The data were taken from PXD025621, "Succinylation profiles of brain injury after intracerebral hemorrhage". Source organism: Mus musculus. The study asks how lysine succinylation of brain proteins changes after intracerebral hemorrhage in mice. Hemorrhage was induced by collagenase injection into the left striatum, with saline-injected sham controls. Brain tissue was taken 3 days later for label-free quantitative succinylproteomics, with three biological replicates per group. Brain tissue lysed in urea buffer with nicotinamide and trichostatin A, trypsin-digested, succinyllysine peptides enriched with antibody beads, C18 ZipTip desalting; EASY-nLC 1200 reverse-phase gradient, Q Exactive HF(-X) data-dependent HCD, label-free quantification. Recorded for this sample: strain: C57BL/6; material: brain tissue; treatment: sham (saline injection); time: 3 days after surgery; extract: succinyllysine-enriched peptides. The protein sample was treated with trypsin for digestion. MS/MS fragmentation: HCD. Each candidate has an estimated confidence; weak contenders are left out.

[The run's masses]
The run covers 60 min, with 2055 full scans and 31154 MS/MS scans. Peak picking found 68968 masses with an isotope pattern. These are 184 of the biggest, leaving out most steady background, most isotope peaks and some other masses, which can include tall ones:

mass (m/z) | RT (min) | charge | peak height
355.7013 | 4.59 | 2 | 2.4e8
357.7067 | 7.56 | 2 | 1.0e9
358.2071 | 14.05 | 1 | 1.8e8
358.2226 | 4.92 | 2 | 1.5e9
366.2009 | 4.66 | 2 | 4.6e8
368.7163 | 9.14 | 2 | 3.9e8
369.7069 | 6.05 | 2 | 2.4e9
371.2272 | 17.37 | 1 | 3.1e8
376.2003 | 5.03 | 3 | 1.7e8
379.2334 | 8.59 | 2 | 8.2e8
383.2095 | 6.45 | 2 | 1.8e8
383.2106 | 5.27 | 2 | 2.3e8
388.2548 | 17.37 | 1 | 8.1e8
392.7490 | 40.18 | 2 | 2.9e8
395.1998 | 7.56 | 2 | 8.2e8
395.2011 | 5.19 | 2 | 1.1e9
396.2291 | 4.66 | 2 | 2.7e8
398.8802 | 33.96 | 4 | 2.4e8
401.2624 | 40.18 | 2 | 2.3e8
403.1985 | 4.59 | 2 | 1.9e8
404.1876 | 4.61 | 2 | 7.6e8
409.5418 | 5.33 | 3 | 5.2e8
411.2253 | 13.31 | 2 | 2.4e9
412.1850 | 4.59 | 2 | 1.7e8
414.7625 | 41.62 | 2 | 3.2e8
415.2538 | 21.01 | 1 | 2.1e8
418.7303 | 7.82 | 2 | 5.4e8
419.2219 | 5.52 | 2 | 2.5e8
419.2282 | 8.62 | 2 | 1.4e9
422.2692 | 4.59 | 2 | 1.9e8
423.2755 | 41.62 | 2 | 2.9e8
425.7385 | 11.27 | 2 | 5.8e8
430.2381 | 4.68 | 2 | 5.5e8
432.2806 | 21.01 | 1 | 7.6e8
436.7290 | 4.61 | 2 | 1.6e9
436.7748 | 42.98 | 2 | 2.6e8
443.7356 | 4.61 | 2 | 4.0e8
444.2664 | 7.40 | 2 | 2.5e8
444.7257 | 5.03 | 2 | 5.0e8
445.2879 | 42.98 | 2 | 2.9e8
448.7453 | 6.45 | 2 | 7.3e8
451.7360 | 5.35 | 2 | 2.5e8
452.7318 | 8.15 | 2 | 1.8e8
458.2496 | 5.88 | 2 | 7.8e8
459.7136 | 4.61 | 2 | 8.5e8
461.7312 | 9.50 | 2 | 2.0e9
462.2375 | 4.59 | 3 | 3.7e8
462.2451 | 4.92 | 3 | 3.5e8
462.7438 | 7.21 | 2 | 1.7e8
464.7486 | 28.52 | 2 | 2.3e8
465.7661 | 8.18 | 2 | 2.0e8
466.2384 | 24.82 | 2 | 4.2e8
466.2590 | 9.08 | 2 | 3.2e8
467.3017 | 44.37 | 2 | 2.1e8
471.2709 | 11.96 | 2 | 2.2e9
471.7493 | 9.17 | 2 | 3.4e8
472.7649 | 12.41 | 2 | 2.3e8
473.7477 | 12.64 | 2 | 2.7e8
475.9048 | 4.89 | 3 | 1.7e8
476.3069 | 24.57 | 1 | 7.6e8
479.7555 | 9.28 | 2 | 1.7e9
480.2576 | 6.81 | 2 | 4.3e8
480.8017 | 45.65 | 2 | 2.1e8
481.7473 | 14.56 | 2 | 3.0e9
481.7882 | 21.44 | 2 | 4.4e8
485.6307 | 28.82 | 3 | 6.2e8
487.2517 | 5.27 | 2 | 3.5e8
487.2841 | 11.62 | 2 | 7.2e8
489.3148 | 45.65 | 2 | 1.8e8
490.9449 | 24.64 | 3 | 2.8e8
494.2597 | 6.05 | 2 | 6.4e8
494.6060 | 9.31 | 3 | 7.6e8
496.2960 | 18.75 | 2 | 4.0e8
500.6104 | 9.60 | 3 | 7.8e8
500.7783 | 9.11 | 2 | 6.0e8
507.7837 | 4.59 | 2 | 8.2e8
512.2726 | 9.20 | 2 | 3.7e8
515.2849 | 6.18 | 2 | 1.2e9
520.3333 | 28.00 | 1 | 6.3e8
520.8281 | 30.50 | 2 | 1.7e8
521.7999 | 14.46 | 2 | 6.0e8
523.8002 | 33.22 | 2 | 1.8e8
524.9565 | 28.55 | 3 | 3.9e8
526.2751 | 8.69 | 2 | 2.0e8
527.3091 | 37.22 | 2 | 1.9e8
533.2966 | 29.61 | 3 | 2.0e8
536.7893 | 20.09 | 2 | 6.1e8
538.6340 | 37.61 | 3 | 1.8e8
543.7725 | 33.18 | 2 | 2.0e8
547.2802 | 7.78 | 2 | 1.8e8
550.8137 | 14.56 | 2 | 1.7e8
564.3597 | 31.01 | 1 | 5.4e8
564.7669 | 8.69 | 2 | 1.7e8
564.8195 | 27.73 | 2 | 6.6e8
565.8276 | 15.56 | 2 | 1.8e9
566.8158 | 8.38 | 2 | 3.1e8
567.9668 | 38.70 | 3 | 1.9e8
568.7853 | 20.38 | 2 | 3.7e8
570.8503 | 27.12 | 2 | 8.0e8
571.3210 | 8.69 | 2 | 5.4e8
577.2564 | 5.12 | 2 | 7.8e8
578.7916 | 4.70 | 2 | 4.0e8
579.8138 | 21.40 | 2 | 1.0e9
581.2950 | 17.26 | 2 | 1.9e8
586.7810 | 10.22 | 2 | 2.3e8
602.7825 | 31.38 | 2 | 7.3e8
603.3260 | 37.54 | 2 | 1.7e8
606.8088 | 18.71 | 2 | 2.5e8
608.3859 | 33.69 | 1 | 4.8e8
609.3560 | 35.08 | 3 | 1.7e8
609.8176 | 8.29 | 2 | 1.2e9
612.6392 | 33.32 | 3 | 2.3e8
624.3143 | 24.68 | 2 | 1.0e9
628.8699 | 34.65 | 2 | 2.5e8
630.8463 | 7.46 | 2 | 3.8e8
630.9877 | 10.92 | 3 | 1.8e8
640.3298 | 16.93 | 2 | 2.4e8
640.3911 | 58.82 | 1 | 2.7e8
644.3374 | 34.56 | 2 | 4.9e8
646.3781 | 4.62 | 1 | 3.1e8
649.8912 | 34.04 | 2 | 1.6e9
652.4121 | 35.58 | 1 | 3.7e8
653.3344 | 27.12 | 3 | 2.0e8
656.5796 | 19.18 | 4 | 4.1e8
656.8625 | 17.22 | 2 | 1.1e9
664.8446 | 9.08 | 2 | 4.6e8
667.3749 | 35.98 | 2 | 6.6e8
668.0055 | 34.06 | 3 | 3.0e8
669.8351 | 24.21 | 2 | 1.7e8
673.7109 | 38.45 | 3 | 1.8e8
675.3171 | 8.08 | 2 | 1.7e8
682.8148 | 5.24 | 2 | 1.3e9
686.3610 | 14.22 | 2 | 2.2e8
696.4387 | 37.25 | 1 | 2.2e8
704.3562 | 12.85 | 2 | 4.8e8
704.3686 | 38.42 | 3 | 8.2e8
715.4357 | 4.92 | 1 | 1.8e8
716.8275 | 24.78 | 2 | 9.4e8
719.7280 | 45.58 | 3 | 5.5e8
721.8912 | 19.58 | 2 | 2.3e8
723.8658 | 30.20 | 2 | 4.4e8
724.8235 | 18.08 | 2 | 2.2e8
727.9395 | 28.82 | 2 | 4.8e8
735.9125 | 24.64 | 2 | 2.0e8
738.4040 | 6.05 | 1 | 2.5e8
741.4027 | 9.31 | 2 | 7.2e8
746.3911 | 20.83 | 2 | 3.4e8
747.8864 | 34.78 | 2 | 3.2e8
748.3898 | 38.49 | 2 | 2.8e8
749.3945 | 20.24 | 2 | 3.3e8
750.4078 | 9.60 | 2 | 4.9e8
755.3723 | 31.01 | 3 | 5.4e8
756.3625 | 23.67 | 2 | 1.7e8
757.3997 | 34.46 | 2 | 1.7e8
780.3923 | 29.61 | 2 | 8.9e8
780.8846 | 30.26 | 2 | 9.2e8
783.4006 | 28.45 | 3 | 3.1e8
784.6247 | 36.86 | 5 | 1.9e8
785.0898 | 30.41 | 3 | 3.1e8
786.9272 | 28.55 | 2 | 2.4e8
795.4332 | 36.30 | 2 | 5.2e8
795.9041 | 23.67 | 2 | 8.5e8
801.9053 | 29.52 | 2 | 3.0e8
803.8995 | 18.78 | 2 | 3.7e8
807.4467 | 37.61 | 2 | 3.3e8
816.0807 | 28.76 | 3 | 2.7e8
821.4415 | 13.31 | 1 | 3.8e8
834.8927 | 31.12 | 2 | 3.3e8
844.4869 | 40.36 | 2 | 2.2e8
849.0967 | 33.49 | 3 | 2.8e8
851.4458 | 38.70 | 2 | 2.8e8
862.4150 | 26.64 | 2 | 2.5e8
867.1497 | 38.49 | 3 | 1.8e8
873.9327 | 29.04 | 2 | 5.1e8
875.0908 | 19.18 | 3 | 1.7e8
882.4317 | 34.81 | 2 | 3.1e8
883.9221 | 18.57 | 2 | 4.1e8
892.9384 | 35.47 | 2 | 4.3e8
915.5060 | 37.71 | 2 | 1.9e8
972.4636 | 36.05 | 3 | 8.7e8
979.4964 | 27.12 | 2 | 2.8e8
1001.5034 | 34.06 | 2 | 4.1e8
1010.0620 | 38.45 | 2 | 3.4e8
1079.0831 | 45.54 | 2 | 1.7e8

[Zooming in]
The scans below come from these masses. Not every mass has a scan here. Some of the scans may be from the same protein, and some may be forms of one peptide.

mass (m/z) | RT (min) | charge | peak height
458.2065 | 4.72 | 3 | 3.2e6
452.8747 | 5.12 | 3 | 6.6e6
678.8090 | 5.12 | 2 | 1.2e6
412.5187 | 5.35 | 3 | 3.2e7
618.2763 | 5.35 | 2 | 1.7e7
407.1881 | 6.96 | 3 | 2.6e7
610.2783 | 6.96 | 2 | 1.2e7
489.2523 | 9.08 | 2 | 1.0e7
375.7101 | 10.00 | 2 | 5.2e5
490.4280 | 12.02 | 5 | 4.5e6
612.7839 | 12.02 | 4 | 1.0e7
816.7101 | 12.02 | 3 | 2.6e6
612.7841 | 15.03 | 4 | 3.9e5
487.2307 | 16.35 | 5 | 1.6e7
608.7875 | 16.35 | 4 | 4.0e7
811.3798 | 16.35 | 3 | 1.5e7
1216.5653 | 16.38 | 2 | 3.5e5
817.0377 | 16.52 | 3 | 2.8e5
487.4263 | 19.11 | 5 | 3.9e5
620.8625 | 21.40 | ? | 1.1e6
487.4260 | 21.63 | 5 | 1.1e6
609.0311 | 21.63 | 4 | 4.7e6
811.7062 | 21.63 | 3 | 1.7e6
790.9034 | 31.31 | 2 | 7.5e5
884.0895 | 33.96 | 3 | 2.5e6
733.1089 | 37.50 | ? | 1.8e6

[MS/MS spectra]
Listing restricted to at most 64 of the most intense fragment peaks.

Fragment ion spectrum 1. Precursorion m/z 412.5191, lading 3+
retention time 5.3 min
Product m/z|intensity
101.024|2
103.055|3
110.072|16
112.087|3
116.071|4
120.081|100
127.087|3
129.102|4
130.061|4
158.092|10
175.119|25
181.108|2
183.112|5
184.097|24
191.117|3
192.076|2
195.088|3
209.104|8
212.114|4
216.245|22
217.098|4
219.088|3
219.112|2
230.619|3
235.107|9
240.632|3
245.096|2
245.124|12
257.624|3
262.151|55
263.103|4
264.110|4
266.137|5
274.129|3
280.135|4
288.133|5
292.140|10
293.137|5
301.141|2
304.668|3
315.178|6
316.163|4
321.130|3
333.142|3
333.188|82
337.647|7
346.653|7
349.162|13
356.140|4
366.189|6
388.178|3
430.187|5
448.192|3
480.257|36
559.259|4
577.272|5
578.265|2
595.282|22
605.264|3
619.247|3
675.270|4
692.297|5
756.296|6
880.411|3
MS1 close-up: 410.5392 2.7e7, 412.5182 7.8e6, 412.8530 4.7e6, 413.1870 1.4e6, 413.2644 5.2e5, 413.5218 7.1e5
Fragment ions: y(1) = 175.119; y(2) = 262.151; y(3) = 333.188; y(4) = 480.257; y(4)++ = 240.632; y(5) = 595.282; y(7) = 880.411; b(3) = 356.140; b(6) = 756.296; y(1)-NH3 = 158.092; y(2)-NH3 = 245.124; y(3)-H2O = 315.178; y(3)-NH3 = 316.163; y(5)-H2O = 577.272; b(3)-CH4SO = 292.140; b(4)-CH4SO = 349.162; b(6)-CH4SO = 692.297; AH-CO internal = 181.108; FA-CO internal = 191.117; HG internal = 195.088; AH internal = 209.104; FA internal = 219.112; DF-CO internal = 235.107; DF internal = 263.103; Imm-H = 110.072; Imm-R-NH3 = 112.087; Imm-F = 120.081
Best hit: M(+15.99)AHGK(+100.02)DFASR
Assignment confidence: strong

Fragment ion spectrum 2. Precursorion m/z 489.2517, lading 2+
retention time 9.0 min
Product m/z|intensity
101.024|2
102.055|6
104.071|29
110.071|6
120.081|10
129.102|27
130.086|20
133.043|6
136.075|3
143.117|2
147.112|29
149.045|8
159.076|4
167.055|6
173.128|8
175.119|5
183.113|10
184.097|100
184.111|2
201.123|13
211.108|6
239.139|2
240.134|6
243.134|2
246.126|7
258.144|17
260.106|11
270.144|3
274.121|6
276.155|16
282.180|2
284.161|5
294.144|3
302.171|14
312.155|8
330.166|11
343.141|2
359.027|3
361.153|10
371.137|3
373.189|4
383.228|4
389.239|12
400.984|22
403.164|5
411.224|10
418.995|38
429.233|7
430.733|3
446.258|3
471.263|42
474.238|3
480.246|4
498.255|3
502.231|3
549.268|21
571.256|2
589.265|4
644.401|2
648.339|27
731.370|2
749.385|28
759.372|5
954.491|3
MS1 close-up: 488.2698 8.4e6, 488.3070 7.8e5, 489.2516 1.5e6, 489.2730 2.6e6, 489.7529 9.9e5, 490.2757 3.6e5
Fragment ions: y(1) = 147.112; y(2) = 276.155; y(3) = 389.239; y(4) = 549.268; y(5) = 648.339; y(6) = 749.385; b(2) = 330.166; b(3) = 429.233; b(4) = 589.265; y(1)-H2O = 129.102; y(1)-NH3 = 130.086; y(2)-H2O = 258.144; y(6)-H2O = 731.370; b(2)-H2O = 312.155; b(3)-H2O = 411.224; b(4)-H2O = 571.256; a(1) = 201.123; a(2) = 302.171; precursor-H2O++ = 480.246; TVC(+57.02)-H2O internal = 343.141; TVC(+57.02) internal = 361.153; VC(+57.02)I internal = 373.189; C(+57.02)IE internal = 403.164; TVC(+57.02)I internal = 474.238; VC(+57.02)IE internal = 502.231; Imm-E = 102.055; Imm-C(cam) = 133.043
Best hit: K(+100.02)TVC(+57.02)IEK
Assignment confidence: strong

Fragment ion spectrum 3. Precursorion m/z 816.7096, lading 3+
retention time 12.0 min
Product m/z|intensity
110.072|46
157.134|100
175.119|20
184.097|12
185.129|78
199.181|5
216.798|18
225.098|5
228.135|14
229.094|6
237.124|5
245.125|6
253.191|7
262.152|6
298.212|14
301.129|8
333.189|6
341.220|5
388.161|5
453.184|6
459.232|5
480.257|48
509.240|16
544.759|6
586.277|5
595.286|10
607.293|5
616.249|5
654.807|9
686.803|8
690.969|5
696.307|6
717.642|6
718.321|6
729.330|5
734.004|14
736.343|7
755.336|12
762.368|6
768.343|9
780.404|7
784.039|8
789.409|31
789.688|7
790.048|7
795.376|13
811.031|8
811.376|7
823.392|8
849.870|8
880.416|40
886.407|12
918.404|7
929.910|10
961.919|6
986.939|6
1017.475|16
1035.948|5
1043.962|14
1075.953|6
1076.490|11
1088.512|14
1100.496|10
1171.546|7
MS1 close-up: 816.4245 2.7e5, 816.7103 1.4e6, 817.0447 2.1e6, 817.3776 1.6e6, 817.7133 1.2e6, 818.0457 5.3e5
Relative to scan 1, this peptide measures about 1212.57 Da heavier. Shared peaks include that scan's y(1), y(2), y(3), y(4), y(5) and y(7).
Fragment ions: y(1) = 175.119; y(2) = 262.152; y(3) = 333.189; y(4) = 480.257; y(5) = 595.286; y(6) = 823.392; y(7) = 880.416; y(8) = 1017.475; y(8)++ = 509.240; y(9) = 1088.512; y(9)++ = 544.759; y(11)++ = 686.803; y(12)++ = 768.343; y(13)++ = 849.870; y(14)++ = 918.404; y(15)++ = 961.919; y(17)++ = 1075.953; y(17)+++ = 717.642; y(18)+++ = 755.336; b(2) = 185.129; b(3) = 298.212; b(10)++ = 607.293; y(2)-NH3 = 245.125; y(10)-CH4SO = 1171.546; y(11)-CH4SO++ = 654.807; y(12)-CH4SO++ = 736.343; y(14)-CH4SO++ = 886.407; y(15)-CH4SO++ = 929.910; y(17)-CH4SO++ = 1043.962; a(2) = 157.134; precursor-CH4SO+++ = 795.376; precursor-NH3+++ = 811.031; SH internal = 225.098; LN internal = 228.135; NN internal = 229.094; HY internal = 301.129; LLN internal = 341.220; SHY internal = 388.161; NNSH internal = 453.184; Imm-H = 110.072
Best hit: ALLNNSHYYHM(+15.99)AHGK(+100.02)DFASR
Assignment confidence: very strong

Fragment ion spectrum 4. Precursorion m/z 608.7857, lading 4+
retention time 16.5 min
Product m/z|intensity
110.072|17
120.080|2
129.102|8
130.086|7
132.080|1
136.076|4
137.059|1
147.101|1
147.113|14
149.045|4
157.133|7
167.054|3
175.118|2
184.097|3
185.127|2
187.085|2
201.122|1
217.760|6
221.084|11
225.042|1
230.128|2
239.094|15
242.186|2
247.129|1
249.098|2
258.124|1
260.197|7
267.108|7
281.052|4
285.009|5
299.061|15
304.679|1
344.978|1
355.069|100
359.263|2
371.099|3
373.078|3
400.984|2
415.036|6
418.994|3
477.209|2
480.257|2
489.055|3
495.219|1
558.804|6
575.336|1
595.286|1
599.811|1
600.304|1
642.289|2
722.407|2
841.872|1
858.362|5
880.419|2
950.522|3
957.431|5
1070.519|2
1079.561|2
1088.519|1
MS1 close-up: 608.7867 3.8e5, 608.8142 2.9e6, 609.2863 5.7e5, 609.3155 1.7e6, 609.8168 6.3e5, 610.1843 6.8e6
Relative to scan 3, the neutral mass is about 15.99 Da lighter. Recurring here: scan 3's b(2), y(1), y(4), y(5), y(7) and y(9). Moved by the same mass, divided by the ion's charge: scan 3's y(13)++ to 841.872.
Fragment ions: y(1) = 175.118; y(4) = 480.257; y(5) = 595.286; y(7) = 880.419; y(9) = 1088.519; y(13)++ = 841.872; b(2) = 185.127; y(9)-H2O = 1070.519; a(2) = 157.133; Imm-H = 110.072; Imm-F = 120.080; Imm-Y = 136.076
Best hit: ALLNNSHYYHMAHGK(+100.02)DFASR
Assignment confidence: strong

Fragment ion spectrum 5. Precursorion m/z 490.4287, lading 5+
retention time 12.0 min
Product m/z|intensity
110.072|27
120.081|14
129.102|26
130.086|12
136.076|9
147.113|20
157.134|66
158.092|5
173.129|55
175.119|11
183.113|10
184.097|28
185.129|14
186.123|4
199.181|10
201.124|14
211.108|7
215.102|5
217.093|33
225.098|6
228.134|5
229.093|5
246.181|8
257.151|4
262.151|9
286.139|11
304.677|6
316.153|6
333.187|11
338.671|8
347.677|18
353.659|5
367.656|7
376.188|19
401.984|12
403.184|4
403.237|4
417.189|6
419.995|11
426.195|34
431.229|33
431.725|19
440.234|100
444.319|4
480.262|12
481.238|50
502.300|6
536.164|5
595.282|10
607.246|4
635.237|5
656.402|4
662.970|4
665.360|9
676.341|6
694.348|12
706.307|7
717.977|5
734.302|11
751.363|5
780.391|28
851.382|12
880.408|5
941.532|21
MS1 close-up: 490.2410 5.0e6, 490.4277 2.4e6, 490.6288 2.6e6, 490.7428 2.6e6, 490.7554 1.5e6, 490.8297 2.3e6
Same neutral mass as scan 3, in a different charge state and at about the same time. The peaks in common include that scan's b(2), y(1), y(2), y(3), y(5) and y(7).
Fragment ions: y(1) = 175.119; y(2) = 262.151; y(3) = 333.187; y(5) = 595.282; y(7) = 880.408; b(2) = 185.129; y(1)-NH3 = 158.092; a(2) = 157.134; Imm-H = 110.072; Imm-F = 120.081; Imm-Y = 136.076
Best hit: ALLNNSHYYHM(+15.99)AHGK(+100.02)DFASR
Assignment confidence: strong

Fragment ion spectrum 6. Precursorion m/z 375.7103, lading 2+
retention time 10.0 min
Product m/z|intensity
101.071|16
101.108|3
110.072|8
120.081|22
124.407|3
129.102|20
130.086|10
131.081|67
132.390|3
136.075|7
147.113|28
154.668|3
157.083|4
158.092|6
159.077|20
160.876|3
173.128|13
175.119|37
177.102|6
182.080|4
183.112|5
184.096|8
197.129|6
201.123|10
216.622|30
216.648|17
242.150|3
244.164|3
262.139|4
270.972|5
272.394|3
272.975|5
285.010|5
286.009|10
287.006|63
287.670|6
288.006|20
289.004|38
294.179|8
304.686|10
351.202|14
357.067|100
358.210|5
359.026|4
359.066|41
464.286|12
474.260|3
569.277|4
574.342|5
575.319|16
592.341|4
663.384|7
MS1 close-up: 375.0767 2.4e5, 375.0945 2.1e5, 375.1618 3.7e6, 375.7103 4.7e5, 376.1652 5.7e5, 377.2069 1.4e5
Fragment ions: y(1) = 147.113; y(2) = 294.179; y(3) = 351.202; y(4) = 464.286; y(5) = 592.341; y(6) = 663.384; b(2) = 159.077; y(1)-H2O = 129.102; y(1)-NH3 = 130.086; y(5)-NH3 = 575.319; a(2) = 131.081; Imm-Q = 101.071; Imm-K = 101.108; Imm-F = 120.081
Best hit: SAQLGFK
Assignment confidence: very strong

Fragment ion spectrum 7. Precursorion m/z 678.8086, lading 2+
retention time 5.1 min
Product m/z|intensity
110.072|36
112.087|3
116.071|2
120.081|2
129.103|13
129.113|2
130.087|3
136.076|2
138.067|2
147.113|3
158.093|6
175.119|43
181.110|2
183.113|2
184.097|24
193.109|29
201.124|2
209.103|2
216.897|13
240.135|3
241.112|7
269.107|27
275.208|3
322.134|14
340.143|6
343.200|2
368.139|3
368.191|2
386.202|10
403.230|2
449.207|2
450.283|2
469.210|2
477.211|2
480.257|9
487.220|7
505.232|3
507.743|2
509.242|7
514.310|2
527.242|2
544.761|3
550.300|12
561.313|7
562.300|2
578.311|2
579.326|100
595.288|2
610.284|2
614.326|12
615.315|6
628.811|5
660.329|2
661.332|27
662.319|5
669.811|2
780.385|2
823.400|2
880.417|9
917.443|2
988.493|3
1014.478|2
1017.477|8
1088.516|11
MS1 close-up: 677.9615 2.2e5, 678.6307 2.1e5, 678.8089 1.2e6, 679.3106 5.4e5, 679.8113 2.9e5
Relative to scan 4, the neutral mass is about 1075.51 Da lighter. Shared peaks include that scan's y(1), y(4), y(5), y(7) and y(9).
Fragment ions: y(1) = 175.119; y(4) = 480.257; y(5) = 595.288; y(6) = 823.400; y(7) = 880.417; y(8) = 1017.477; y(8)++ = 509.242; y(9) = 1088.516; y(9)++ = 544.761; y(10)++ = 610.284; b(2) = 269.107; b(3) = 340.143; y(1)-NH3 = 158.093; b(3)-H2O = 322.134; a(2) = 241.112; precursor-H2O++ = 669.811; Imm-H = 110.072; Imm-R-NH3 = 112.087; Imm-F = 120.081; Imm-R = 129.113
Best hit: HMAHGK(+100.02)DFASR
Assignment confidence: strong

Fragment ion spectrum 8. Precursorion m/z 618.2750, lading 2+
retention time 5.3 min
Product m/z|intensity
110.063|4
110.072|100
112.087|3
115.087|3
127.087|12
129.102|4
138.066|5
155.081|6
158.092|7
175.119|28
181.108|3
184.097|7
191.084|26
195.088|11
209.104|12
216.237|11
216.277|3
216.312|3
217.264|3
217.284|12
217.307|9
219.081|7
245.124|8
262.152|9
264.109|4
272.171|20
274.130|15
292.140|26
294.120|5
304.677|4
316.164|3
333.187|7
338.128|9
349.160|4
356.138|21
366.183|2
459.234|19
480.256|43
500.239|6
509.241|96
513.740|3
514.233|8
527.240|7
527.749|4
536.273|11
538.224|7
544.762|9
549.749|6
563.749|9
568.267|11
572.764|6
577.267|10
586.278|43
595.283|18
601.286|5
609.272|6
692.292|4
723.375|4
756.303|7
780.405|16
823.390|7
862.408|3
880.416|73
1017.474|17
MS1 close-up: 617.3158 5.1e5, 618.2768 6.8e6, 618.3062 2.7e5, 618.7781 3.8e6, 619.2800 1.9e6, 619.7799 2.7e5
The same neutral mass as scan 1, in a different charge state and at about the same time. Recurring here: that scan's b(3), b(6), y(1), y(2), y(3), y(4), y(5) and y(7).
Fragment ions: y(1) = 175.119; y(2) = 262.152; y(3) = 333.187; y(4) = 480.256; y(5) = 595.283; y(6) = 823.390; y(7) = 880.416; y(8) = 1017.474; y(8)++ = 509.241; y(9)++ = 544.762; b(2) = 219.081; b(3) = 356.138; b(6) = 756.303; y(1)-NH3 = 158.092; y(2)-NH3 = 245.124; y(3)-NH3 = 316.164; y(5)-H2O = 577.267; y(7)-H2O = 862.408; y(8)-H2O++ = 500.239; b(2)-CH4SO = 155.081; b(3)-CH4SO = 292.140; b(3)-H2O = 338.128; b(4)-CH4SO = 349.160; a(2) = 191.084; precursor-CH4SO++ = 586.278; precursor-H2O++ = 609.272; AH-CO internal = 181.108; HG internal = 195.088; AH internal = 209.104; HGK(+100.02)D internal = 538.224; Imm-H = 110.072; Imm-R-NH3 = 112.087
Best hit: M(+15.99)AHGK(+100.02)DFASR
Assignment confidence: strong

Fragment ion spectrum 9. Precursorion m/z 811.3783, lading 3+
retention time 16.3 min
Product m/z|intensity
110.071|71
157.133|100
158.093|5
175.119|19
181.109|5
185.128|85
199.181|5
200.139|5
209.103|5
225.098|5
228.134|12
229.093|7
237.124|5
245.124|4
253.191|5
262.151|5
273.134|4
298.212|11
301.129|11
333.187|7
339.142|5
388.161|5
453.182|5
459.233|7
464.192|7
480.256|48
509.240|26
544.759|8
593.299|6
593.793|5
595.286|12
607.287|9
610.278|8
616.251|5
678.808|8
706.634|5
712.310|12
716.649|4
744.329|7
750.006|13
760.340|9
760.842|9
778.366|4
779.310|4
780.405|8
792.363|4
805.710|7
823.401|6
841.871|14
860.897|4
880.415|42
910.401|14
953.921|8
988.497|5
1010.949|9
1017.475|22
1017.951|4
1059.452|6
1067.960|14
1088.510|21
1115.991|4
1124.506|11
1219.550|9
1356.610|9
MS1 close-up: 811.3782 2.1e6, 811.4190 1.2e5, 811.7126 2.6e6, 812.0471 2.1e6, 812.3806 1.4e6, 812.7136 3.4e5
Same neutral mass as scan 4, at another charge and at about the same time. Recurring here: scan 4's b(2), y(1), y(4), y(5), y(7), y(9) and y(13)++.
Fragment ions: y(1) = 175.119; y(2) = 262.151; y(3) = 333.187; y(4) = 480.256; y(5) = 595.286; y(6) = 823.401; y(7) = 880.415; y(8) = 1017.475; y(8)++ = 509.240; y(9) = 1088.510; y(9)++ = 544.759; y(10) = 1219.550; y(10)++ = 610.278; y(11) = 1356.610; y(11)++ = 678.808; y(12)++ = 760.340; y(13)++ = 841.871; y(14)++ = 910.401; y(15)++ = 953.921; y(17)++ = 1067.960; y(17)+++ = 712.310; y(18)++ = 1124.506; y(18)+++ = 750.006; b(2) = 185.128; b(3) = 298.212; b(10)++ = 607.287; y(1)-NH3 = 158.093; y(2)-NH3 = 245.124; y(17)-NH3++ = 1059.452; y(18)-NH3++ = 1115.991; a(2) = 157.133; AH-CO internal = 181.109; LN-CO internal = 200.139; AH internal = 209.103; SH internal = 225.098; LN internal = 228.134; NN internal = 229.093; HY-CO internal = 273.134; HY internal = 301.129; NSH internal = 339.142; SHY internal = 388.161; NNSH internal = 453.182; HYY internal = 464.192; Imm-H = 110.071; y(12)++ M+1 = 760.842
Best hit: ALLNNSHYYHMAHGK(+100.02)DFASR
Assignment confidence: very strong

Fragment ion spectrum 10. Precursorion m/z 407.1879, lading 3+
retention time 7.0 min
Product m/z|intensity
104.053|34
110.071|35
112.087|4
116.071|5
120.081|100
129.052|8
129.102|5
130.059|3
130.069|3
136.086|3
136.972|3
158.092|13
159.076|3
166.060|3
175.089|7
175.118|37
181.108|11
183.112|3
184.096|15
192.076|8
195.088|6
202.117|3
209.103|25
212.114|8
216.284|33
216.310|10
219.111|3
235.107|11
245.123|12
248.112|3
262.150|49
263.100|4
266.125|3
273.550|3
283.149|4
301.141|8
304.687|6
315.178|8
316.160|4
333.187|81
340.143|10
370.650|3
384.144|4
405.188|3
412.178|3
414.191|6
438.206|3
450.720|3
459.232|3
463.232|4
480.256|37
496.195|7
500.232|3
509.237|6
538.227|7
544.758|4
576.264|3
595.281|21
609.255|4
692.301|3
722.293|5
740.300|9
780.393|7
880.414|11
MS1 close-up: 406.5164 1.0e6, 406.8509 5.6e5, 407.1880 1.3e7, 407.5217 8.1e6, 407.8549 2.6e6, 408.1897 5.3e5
Compared with scan 8, this peptide measures about 15.99 Da lighter. The peaks in common include that scan's y(1), y(2), y(3), y(4), y(5), y(7), y(8)++ and y(9)++. Shifted by that mass: scan 8's b(3) to 340.143, b(6) to 740.300.
Fragment ions: y(1) = 175.118; y(2) = 262.150; y(3) = 333.187; y(4) = 480.256; y(5) = 595.281; y(7) = 880.414; y(8)++ = 509.237; y(9)++ = 544.758; b(3) = 340.143; b(6) = 740.300; b(6)++ = 370.650; y(1)-NH3 = 158.092; y(2)-NH3 = 245.123; y(3)-H2O = 315.178; y(3)-NH3 = 316.160; y(4)-NH3 = 463.232; y(8)-H2O++ = 500.232; b(6)-H2O = 722.293; a(2) = 175.089; AS internal = 159.076; AH-CO internal = 181.108; HG internal = 195.088; AH internal = 209.103; FA internal = 219.111; DF-CO internal = 235.107; DF internal = 263.100; AHG internal = 266.125; HGK(+100.02)D internal = 538.227; Imm-M = 104.053; Imm-H = 110.071; Imm-R-NH3 = 112.087; Imm-F = 120.081
Best hit: MAHGK(+100.02)DFASR
Assignment confidence: strong

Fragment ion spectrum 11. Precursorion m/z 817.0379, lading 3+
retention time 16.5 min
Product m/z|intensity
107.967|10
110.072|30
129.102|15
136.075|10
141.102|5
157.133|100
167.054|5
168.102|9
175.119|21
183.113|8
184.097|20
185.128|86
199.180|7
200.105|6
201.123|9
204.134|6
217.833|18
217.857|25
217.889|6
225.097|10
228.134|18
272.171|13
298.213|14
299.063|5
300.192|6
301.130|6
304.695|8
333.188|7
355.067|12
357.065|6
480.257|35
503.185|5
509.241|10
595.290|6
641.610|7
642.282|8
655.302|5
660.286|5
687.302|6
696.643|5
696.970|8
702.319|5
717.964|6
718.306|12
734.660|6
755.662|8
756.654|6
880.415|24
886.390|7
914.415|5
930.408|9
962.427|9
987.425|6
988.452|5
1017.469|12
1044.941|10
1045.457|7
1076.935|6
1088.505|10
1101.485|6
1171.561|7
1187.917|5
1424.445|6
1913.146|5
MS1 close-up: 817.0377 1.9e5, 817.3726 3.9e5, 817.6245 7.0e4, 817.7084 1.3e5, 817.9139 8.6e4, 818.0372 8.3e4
Fragment ions: y(1) = 175.119; y(3) = 333.188; y(4) = 480.257; y(5) = 595.290; y(7) = 880.415; y(8) = 1017.469; y(8)++ = 509.241; y(9) = 1088.505; y(18)+++ = 755.662; b(2) = 185.128; b(3) = 298.213; a(2) = 157.133; SH internal = 225.097; LN internal = 228.134; HY internal = 301.130; N(+0.98)SHY internal = 503.185; Imm-H = 110.072; Imm-Y = 136.075
Best hit: ALLNN(+0.98)SHYYHM(+15.99)AHGK(+100.02)DFASR
Assignment confidence: very weak
Other candidates: ALLN(+0.98)NSHYYHM(+15.99)AHGK(+100.02)DFASR, very weak

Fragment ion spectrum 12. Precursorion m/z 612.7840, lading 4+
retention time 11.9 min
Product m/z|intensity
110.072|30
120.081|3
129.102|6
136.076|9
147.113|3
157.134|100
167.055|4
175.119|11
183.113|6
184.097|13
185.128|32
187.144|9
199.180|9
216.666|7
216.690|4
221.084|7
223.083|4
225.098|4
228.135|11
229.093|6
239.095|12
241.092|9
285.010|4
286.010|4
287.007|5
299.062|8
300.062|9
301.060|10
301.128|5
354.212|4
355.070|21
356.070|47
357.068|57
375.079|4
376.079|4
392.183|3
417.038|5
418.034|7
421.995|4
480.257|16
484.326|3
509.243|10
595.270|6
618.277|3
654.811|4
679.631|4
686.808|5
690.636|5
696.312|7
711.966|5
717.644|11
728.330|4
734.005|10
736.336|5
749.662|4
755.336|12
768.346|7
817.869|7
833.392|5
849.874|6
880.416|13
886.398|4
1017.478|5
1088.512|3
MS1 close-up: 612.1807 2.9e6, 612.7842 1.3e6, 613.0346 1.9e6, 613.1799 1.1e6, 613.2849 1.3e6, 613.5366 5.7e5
The same neutral mass as scan 3, in a different charge state and at about the same time. The peaks in common include that scan's y(8), y(8)++, y(9), y(11)++, y(12)++, y(13)++, y(17)+++ and y(18)+++.
Fragment ions: y(1) = 175.119; y(4) = 480.257; y(7) = 880.416; y(8) = 1017.478; y(8)++ = 509.243; y(9) = 1088.512; y(10)++ = 618.277; y(11)++ = 686.808; y(12)++ = 768.346; y(13)++ = 849.874; y(16)+++ = 679.631; y(17)+++ = 717.644; y(18)+++ = 755.336; b(2) = 185.128; y(11)-CH4SO++ = 654.811; y(12)-CH4SO++ = 736.336; y(13)-CH4SO++ = 817.869; a(2) = 157.134; SH internal = 225.098; LN internal = 228.135; NN internal = 229.093; HY internal = 301.128; Imm-H = 110.072; Imm-F = 120.081; Imm-Y = 136.076
Best hit: ALLNNSHYYHM(+15.99)AHGK(+100.02)DFASR
Assignment confidence: very strong

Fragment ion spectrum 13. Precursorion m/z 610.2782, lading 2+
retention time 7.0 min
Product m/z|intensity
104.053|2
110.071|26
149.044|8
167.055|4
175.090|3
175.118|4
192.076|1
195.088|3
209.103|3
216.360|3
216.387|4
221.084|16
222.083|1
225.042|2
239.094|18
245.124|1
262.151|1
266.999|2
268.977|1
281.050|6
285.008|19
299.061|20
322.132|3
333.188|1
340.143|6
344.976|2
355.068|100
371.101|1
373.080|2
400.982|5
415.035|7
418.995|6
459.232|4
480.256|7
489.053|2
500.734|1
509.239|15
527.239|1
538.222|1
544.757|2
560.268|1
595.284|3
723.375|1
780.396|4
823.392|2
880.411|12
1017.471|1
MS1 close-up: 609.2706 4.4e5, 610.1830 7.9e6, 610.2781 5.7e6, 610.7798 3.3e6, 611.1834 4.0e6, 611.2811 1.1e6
Same neutral mass as scan 10, in a different charge state and at about the same time. Shared peaks include scan 10's y(1), y(2), y(3), y(4), y(5), y(7), y(8)++ and y(9)++.
Fragment ions: y(1) = 175.118; y(2) = 262.151; y(3) = 333.188; y(4) = 480.256; y(5) = 595.284; y(6) = 823.392; y(7) = 880.411; y(8) = 1017.471; y(8)++ = 509.239; y(9)++ = 544.757; b(3) = 340.143; y(2)-NH3 = 245.124; y(8)-NH3++ = 500.734; b(3)-H2O = 322.132; a(2) = 175.090; HGK(+100.02)D internal = 538.222; Imm-M = 104.053; Imm-H = 110.071
Best hit: MAHGK(+100.02)DFASR
Assignment confidence: strong

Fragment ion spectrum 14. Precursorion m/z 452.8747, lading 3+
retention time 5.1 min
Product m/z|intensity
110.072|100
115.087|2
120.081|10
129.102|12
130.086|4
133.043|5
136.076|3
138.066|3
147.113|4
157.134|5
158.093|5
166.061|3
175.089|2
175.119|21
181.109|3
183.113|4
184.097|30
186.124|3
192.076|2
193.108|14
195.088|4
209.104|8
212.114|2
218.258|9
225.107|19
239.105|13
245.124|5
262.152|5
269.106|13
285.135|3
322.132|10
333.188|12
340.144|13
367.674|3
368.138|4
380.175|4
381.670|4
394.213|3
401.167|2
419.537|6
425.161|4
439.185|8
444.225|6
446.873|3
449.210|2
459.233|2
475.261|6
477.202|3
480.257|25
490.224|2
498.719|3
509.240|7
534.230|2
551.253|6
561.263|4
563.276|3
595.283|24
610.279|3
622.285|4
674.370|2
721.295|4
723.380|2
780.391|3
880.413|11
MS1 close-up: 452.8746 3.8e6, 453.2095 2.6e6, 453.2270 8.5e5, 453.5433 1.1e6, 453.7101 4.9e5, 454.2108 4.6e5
Same neutral mass as scan 7, at another charge and at about the same time. Recurring here: that scan's b(2), b(3), y(1), y(4), y(5), y(7), y(8)++ and y(10)++.
Fragment ions: y(1) = 175.119; y(2) = 262.152; y(3) = 333.188; y(4) = 480.257; y(5) = 595.283; y(7) = 880.413; y(8)++ = 509.240; y(10)++ = 610.279; b(2) = 269.106; b(3) = 340.144; b(4) = 477.202; b(4)++ = 239.105; b(5) = 534.230; b(6)++ = 381.670; b(7)++ = 439.185; y(1)-NH3 = 158.093; y(2)-NH3 = 245.124; b(3)-H2O = 322.132; a(4) = 449.210; precursor-H2O+++ = 446.873; AH-CO internal = 181.109; HG internal = 195.088; AH internal = 209.104; GK(+100.02)D internal = 401.167; Imm-H = 110.072; Imm-F = 120.081
Best hit: HMAHGK(+100.02)DFASR
Assignment confidence: strong

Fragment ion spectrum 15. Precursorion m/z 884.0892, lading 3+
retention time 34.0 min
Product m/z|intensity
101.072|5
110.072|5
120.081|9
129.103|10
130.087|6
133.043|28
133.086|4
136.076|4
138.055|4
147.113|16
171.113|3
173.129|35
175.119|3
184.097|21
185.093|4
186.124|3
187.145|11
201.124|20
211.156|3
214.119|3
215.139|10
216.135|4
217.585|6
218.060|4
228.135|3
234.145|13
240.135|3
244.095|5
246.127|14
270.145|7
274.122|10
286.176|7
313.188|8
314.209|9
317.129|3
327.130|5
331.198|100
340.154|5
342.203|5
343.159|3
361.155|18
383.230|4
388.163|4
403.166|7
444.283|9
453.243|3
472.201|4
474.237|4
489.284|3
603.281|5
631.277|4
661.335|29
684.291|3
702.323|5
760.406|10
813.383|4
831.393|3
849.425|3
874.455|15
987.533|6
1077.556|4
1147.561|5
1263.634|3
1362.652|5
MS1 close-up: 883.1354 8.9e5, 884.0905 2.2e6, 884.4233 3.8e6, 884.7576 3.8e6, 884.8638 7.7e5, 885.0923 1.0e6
Fragment ions: y(1) = 147.113; y(2) = 234.145; y(3) = 331.198; y(4) = 444.283; y(6) = 661.335; y(7) = 760.406; y(8) = 874.455; y(9) = 987.533; y(10) = 1147.561; y(13) = 1362.652; b(2) = 201.124; b(3) = 361.155; b(4) = 474.237; b(5) = 603.281; b(6) = 831.393; y(1)-H2O = 129.103; y(1)-NH3 = 130.087; y(2)-H2O = 216.135; y(3)-H2O = 313.188; b(6)-H2O = 813.383; a(2) = 173.129; LG internal = 171.113; PS internal = 185.093; NV-CO internal = 186.124; TL-CO internal = 187.145; NV internal = 214.119; TL internal = 215.139; GC(+57.02) internal = 218.060; LN internal = 228.135; NE internal = 244.095; C(+57.02)I-CO internal = 246.127; C(+57.02)I internal = 274.122; VGC(+57.02) internal = 317.129; C(+57.02)LN internal = 388.163; C(+57.02)IE internal = 403.166; C(+57.02)IEK(+100.02) internal = 631.277; Imm-C(cam) = 133.043
Best hit: TVC(+57.02)IEK(+100.02)NETLGGTC(+57.02)LNVGC(+57.02)IPSK
Assignment confidence: very strong

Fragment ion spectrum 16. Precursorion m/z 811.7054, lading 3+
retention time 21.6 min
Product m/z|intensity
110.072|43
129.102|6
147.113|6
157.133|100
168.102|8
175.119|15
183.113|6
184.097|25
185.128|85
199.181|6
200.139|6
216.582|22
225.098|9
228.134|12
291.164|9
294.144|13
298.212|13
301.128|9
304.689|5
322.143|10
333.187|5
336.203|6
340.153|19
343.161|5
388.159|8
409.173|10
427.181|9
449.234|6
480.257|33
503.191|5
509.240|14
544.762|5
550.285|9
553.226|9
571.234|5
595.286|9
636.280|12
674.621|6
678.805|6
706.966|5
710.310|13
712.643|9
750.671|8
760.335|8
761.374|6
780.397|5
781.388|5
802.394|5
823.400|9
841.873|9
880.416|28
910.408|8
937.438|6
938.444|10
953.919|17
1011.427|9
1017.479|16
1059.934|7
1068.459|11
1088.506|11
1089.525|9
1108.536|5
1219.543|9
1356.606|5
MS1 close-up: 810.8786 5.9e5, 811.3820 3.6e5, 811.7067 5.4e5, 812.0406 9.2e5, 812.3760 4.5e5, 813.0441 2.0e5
Against scan 4, this peptide measures about 0.98 Da heavier. The peaks in common include that scan's b(2), y(1), y(4), y(5), y(7), y(9) and y(13)++.
Fragment ions: y(1) = 175.119; y(3) = 333.187; y(4) = 480.257; y(5) = 595.286; y(6) = 823.400; y(7) = 880.416; y(8) = 1017.479; y(8)++ = 509.240; y(9) = 1088.506; y(9)++ = 544.762; y(10) = 1219.543; y(11) = 1356.606; y(11)++ = 678.805; y(12)++ = 760.335; y(13)++ = 841.873; y(14)++ = 910.408; y(15)++ = 953.919; y(16)++ = 1011.427; y(17)++ = 1068.459; y(17)+++ = 712.643; b(2) = 185.128; b(3) = 298.212; y(17)-NH3++ = 1059.934; a(2) = 157.133; LN-CO internal = 200.139; SH internal = 225.098; LN internal = 228.134; HY internal = 301.128; LNN(+0.98) internal = 343.161; SHY internal = 388.159; N(+0.98)SHY internal = 503.191; Imm-H = 110.072
Best hit: ALLNN(+0.98)SHYYHMAHGK(+100.02)DFASR
Assignment confidence: strong
Other candidates: ALLN(+0.98)NSHYYHMAHGK(+100.02)DFASR, very weak

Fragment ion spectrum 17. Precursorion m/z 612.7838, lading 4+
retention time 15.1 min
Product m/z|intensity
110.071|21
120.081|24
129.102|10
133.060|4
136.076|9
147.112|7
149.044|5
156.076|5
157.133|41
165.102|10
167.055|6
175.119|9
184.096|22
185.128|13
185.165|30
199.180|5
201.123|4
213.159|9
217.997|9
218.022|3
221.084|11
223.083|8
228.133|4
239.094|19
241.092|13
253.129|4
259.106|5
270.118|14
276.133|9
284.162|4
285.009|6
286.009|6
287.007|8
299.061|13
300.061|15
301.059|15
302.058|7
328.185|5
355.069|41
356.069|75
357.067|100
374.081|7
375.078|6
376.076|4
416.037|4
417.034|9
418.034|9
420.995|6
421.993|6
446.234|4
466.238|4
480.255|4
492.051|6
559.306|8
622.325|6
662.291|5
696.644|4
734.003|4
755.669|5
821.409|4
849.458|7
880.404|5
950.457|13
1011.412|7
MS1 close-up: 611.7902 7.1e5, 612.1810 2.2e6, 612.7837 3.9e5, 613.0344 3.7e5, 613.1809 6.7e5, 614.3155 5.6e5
The same precursor as scan 12, but 3 min later. Recurring here: that scan's b(2), y(1), y(4) and y(7).
Fragment ions: y(1) = 175.119; y(4) = 480.255; y(7) = 880.404; b(2) = 185.128; a(2) = 157.133; Imm-H = 110.071; Imm-F = 120.081; Imm-Y = 136.076
Best hit: ALLNNSHYYHM(+15.99)AHGK(+100.02)DFASR
Assignment confidence: weak

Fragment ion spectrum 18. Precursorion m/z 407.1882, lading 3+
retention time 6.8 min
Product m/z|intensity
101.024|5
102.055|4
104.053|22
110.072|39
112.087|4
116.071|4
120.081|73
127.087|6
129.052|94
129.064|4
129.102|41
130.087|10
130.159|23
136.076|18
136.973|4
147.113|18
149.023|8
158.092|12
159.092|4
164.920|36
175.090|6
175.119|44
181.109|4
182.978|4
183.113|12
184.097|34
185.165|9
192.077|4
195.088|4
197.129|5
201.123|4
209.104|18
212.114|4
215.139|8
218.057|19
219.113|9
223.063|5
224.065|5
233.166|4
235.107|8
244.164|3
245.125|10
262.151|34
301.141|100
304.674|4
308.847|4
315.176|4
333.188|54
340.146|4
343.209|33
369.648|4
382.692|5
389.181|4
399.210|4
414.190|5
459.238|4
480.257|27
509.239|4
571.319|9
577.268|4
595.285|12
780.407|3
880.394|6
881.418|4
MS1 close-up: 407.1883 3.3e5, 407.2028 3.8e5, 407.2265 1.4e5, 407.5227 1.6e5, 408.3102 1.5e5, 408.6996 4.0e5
Same precursor as scan 10 and at about the same time. Shared peaks include scan 10's b(3), y(1), y(2), y(3), y(4), y(5) and y(8)++.
Fragment ions: y(1) = 175.119; y(2) = 262.151; y(3) = 333.188; y(4) = 480.257; y(5) = 595.285; y(8)++ = 509.239; b(3) = 340.146; y(1)-NH3 = 158.092; y(2)-NH3 = 245.125; y(3)-H2O = 315.176; y(5)-H2O = 577.268; a(2) = 175.090; Imm-M = 104.053; Imm-H = 110.072; Imm-R-NH3 = 112.087; Imm-F = 120.081
Best hit: MAHGK(+100.02)DFASR
Assignment confidence: strong

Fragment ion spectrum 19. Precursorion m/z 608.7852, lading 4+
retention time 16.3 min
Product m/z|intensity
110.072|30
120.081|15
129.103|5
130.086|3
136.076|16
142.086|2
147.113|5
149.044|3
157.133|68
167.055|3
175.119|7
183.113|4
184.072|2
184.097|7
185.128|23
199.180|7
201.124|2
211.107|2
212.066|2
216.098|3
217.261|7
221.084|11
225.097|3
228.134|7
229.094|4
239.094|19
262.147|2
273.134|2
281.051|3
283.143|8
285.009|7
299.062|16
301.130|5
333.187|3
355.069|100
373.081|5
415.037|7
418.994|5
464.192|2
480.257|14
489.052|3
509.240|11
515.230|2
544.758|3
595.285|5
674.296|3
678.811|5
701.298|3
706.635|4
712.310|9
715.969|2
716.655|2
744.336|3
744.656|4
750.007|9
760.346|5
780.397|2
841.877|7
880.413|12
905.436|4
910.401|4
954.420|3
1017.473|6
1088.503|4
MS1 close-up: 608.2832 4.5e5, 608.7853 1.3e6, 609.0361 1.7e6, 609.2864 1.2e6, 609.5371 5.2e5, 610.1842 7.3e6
The same neutral mass as scan 9, at another charge and at about the same time. Recurring here: scan 9's y(9), y(9)++, y(11)++, y(12)++, y(13)++, y(14)++, y(17)+++ and y(18)+++.
Fragment ions: y(1) = 175.119; y(2) = 262.147; y(3) = 333.187; y(4) = 480.257; y(5) = 595.285; y(7) = 880.413; y(8) = 1017.473; y(8)++ = 509.240; y(9) = 1088.503; y(9)++ = 544.758; y(11)++ = 678.811; y(12)++ = 760.346; y(13)++ = 841.877; y(14)++ = 910.401; y(16)+++ = 674.296; y(17)+++ = 712.310; y(18)+++ = 750.007; b(2) = 185.128; a(2) = 157.133; SH internal = 225.097; LN internal = 228.134; NN internal = 229.094; HY-CO internal = 273.134; HY internal = 301.130; HYY internal = 464.192; Imm-H = 110.072; Imm-F = 120.081; Imm-Y = 136.076
Best hit: ALLNNSHYYHMAHGK(+100.02)DFASR
Assignment confidence: very strong

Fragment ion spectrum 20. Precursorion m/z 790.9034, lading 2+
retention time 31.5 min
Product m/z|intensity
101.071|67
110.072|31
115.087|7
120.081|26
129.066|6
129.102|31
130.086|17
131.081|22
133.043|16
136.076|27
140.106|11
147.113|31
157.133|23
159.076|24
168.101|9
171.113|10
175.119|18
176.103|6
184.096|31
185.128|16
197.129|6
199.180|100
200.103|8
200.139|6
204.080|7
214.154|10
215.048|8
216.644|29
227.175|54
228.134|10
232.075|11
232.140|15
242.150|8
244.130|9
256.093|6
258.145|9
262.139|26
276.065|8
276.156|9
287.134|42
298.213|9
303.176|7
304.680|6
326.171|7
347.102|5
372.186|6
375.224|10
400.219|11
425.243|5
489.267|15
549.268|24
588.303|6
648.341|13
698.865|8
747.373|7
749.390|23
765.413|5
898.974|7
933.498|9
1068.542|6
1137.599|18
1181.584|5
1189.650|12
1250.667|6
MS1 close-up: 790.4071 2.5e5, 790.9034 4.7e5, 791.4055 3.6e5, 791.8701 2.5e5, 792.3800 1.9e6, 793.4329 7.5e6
Compared with scan 2, this peptide measures about 603.30 Da heavier. Shared peaks include scan 2's y(1), y(2), y(4), y(5) and y(6).
Fragment ions: y(1) = 147.113; y(2) = 276.156; y(4) = 549.268; y(5) = 648.341; y(6) = 749.390; y(9) = 1181.584; b(2) = 159.076; b(3) = 287.134; b(4) = 400.219; y(1)-H2O = 129.102; y(1)-NH3 = 130.086; y(2)-H2O = 258.145; a(2) = 131.081; Imm-Q = 101.071; Imm-F = 120.081; Imm-C(cam) = 133.043
Best hit: SAQLGFK(+100.02)TVC(+57.02)IEK
Assignment confidence: very strong

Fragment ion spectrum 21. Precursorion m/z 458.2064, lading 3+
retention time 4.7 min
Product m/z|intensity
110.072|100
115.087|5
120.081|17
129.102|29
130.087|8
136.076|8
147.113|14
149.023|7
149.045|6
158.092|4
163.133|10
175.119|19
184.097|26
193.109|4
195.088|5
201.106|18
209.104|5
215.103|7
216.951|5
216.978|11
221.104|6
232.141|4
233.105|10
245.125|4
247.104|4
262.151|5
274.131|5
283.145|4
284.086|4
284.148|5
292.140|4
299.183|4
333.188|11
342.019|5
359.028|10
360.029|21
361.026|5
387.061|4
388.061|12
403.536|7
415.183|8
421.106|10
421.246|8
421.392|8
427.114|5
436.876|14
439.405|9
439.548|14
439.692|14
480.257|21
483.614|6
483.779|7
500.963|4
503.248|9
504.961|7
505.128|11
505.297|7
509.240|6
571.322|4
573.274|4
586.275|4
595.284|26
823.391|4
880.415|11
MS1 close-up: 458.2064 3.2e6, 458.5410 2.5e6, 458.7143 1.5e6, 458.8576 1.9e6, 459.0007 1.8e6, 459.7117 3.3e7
Compared with scan 7, this peptide measures about 15.99 Da heavier. The peaks in common include that scan's y(1), y(4), y(5), y(6), y(7) and y(8)++.
Fragment ions: y(1) = 175.119; y(2) = 262.151; y(3) = 333.188; y(4) = 480.257; y(5) = 595.284; y(6) = 823.391; y(7) = 880.415; y(8)++ = 509.240; b(4)++ = 247.104; y(1)-NH3 = 158.092; y(2)-NH3 = 245.125; b(2)-CH4SO = 221.104; b(3)-CH4SO = 292.140; precursor-CH4SO+++ = 436.876; Imm-H = 110.072; Imm-F = 120.081
Best hit: HM(+15.99)AHGK(+100.02)DFASR
Assignment confidence: strong

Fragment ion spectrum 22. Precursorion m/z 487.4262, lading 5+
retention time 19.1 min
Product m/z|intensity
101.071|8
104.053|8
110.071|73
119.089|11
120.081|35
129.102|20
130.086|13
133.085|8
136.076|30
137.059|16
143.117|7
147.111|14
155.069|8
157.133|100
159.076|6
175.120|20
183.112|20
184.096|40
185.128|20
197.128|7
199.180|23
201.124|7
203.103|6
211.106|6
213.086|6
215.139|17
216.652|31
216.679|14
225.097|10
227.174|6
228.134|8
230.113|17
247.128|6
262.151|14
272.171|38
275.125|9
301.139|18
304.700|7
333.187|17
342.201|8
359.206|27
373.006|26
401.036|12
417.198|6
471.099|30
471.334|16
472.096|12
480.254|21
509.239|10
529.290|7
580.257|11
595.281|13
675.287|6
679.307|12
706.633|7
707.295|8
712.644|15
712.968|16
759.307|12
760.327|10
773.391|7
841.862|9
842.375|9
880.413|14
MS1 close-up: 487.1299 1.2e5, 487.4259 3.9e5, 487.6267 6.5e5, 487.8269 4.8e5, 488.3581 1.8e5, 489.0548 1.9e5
Fragment ions: y(1) = 175.120; y(2) = 262.151; y(3) = 333.187; y(4) = 480.254; y(5) = 595.281; y(7) = 880.413; y(8)++ = 509.239; y(13)++ = 841.862; b(2) = 185.128; a(2) = 157.133; LLN(+0.98) internal = 342.201; Imm-M = 104.053; Imm-H = 110.071; Imm-F = 120.081; Imm-Y = 136.076
Best hit: ALLN(+0.98)NSHYYHMAHGK(+100.02)DFASR
Assignment confidence: weak
Other candidates: ALLNN(+0.98)SHYYHMAHGK(+100.02)DFASR, weak

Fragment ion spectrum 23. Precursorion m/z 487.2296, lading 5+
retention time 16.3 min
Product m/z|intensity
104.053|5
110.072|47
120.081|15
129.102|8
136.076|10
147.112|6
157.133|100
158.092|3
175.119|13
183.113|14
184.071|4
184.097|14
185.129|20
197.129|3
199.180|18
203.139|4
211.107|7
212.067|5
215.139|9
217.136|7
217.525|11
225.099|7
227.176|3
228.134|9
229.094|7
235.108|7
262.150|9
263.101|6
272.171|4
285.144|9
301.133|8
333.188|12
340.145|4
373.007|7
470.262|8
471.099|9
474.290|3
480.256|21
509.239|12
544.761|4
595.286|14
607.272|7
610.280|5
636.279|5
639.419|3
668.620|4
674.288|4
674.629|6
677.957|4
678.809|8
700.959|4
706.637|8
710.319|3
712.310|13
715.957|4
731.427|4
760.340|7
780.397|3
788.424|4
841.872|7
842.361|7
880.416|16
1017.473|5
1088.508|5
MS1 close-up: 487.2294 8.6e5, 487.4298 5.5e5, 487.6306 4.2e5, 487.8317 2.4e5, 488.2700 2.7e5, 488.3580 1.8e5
Same neutral mass as scan 19, in a different charge state and at about the same time. Recurring here: scan 19's y(8), y(8)++, y(9), y(9)++, y(11)++, y(12)++, y(13)++ and y(17)+++.
Fragment ions: y(1) = 175.119; y(2) = 262.150; y(3) = 333.188; y(4) = 480.256; y(5) = 595.286; y(7) = 880.416; y(8) = 1017.473; y(8)++ = 509.239; y(9) = 1088.508; y(9)++ = 544.761; y(10)++ = 610.280; y(11)++ = 678.809; y(12)++ = 760.340; y(13)++ = 841.872; y(14)+++ = 607.272; y(15)+++ = 636.279; y(17)+++ = 712.310; b(2) = 185.129; y(1)-NH3 = 158.092; a(2) = 157.133; LL-CO internal = 199.180; SH internal = 225.099; LL internal = 227.176; LN internal = 228.134; NN internal = 229.094; DF-CO internal = 235.108; DF internal = 263.101; HMA internal = 340.145; Imm-M = 104.053; Imm-H = 110.072; Imm-F = 120.081; Imm-Y = 136.076
Best hit: ALLNNSHYYHMAHGK(+100.02)DFASR
Assignment confidence: very strong

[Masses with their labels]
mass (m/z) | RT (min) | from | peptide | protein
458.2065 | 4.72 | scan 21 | HM(+15.99)AHGK(+100.02)DFASR | Dld
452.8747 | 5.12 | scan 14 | HMAHGK(+100.02)DFASR | Dld
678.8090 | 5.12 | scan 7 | HMAHGK(+100.02)DFASR | Dld
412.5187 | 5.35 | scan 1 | M(+15.99)AHGK(+100.02)DFASR | Dld
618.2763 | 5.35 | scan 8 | M(+15.99)AHGK(+100.02)DFASR | Dld
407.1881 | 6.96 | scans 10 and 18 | MAHGK(+100.02)DFASR | Dld
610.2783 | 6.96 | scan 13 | MAHGK(+100.02)DFASR | Dld
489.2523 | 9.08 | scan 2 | K(+100.02)TVC(+57.02)IEK | Dld
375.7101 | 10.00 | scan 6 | SAQLGFK | Dld
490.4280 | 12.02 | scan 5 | ALLNNSHYYHM(+15.99)AHGK(+100.02)DFASR | Dld
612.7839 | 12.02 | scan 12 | ALLNNSHYYHM(+15.99)AHGK(+100.02)DFASR | Dld
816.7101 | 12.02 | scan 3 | ALLNNSHYYHM(+15.99)AHGK(+100.02)DFASR | Dld
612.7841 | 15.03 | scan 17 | ALLNNSHYYHM(+15.99)AHGK(+100.02)DFASR (uncertain) | Dld, if the peptide is right
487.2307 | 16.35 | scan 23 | ALLNNSHYYHMAHGK(+100.02)DFASR | Dld
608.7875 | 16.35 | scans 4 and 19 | ALLNNSHYYHMAHGK(+100.02)DFASR | Dld
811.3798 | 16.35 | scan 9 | ALLNNSHYYHMAHGK(+100.02)DFASR | Dld
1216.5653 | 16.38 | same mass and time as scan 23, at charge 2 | ALLNNSHYYHMAHGK(+100.02)DFASR | Dld
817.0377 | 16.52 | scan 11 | ALLNN(+0.98)SHYYHM(+15.99)AHGK(+100.02)DFASR (only a guess) | Dld, if the peptide is right
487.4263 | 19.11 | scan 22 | ALLN(+0.98)NSHYYHMAHGK(+100.02)DFASR (uncertain) | Dld
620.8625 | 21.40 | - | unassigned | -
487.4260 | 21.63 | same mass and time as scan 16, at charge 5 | ALLNN(+0.98)SHYYHMAHGK(+100.02)DFASR | Dld
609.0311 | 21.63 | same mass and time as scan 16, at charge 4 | ALLNN(+0.98)SHYYHMAHGK(+100.02)DFASR | Dld
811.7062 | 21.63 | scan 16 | ALLNN(+0.98)SHYYHMAHGK(+100.02)DFASR | Dld
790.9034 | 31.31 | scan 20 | SAQLGFK(+100.02)TVC(+57.02)IEK | Dld
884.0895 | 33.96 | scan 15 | TVC(+57.02)IEK(+100.02)NETLGGTC(+57.02)LNVGC(+57.02)IPSK | Dld
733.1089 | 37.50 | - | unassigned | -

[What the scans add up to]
- Scans 1, 2, 3, 4, 5, 6, 7, 8, 9, 10, 12, 13, 14, 15, 16, 18, 19, 20, 21, 22 and 23: 7 peptides of Dihydrolipoyl dehydrogenase, mitochondrial (Dld, O08749). These scans cover residues 60-109 of its 509 residues. Scans 11 and 17 may belong here too.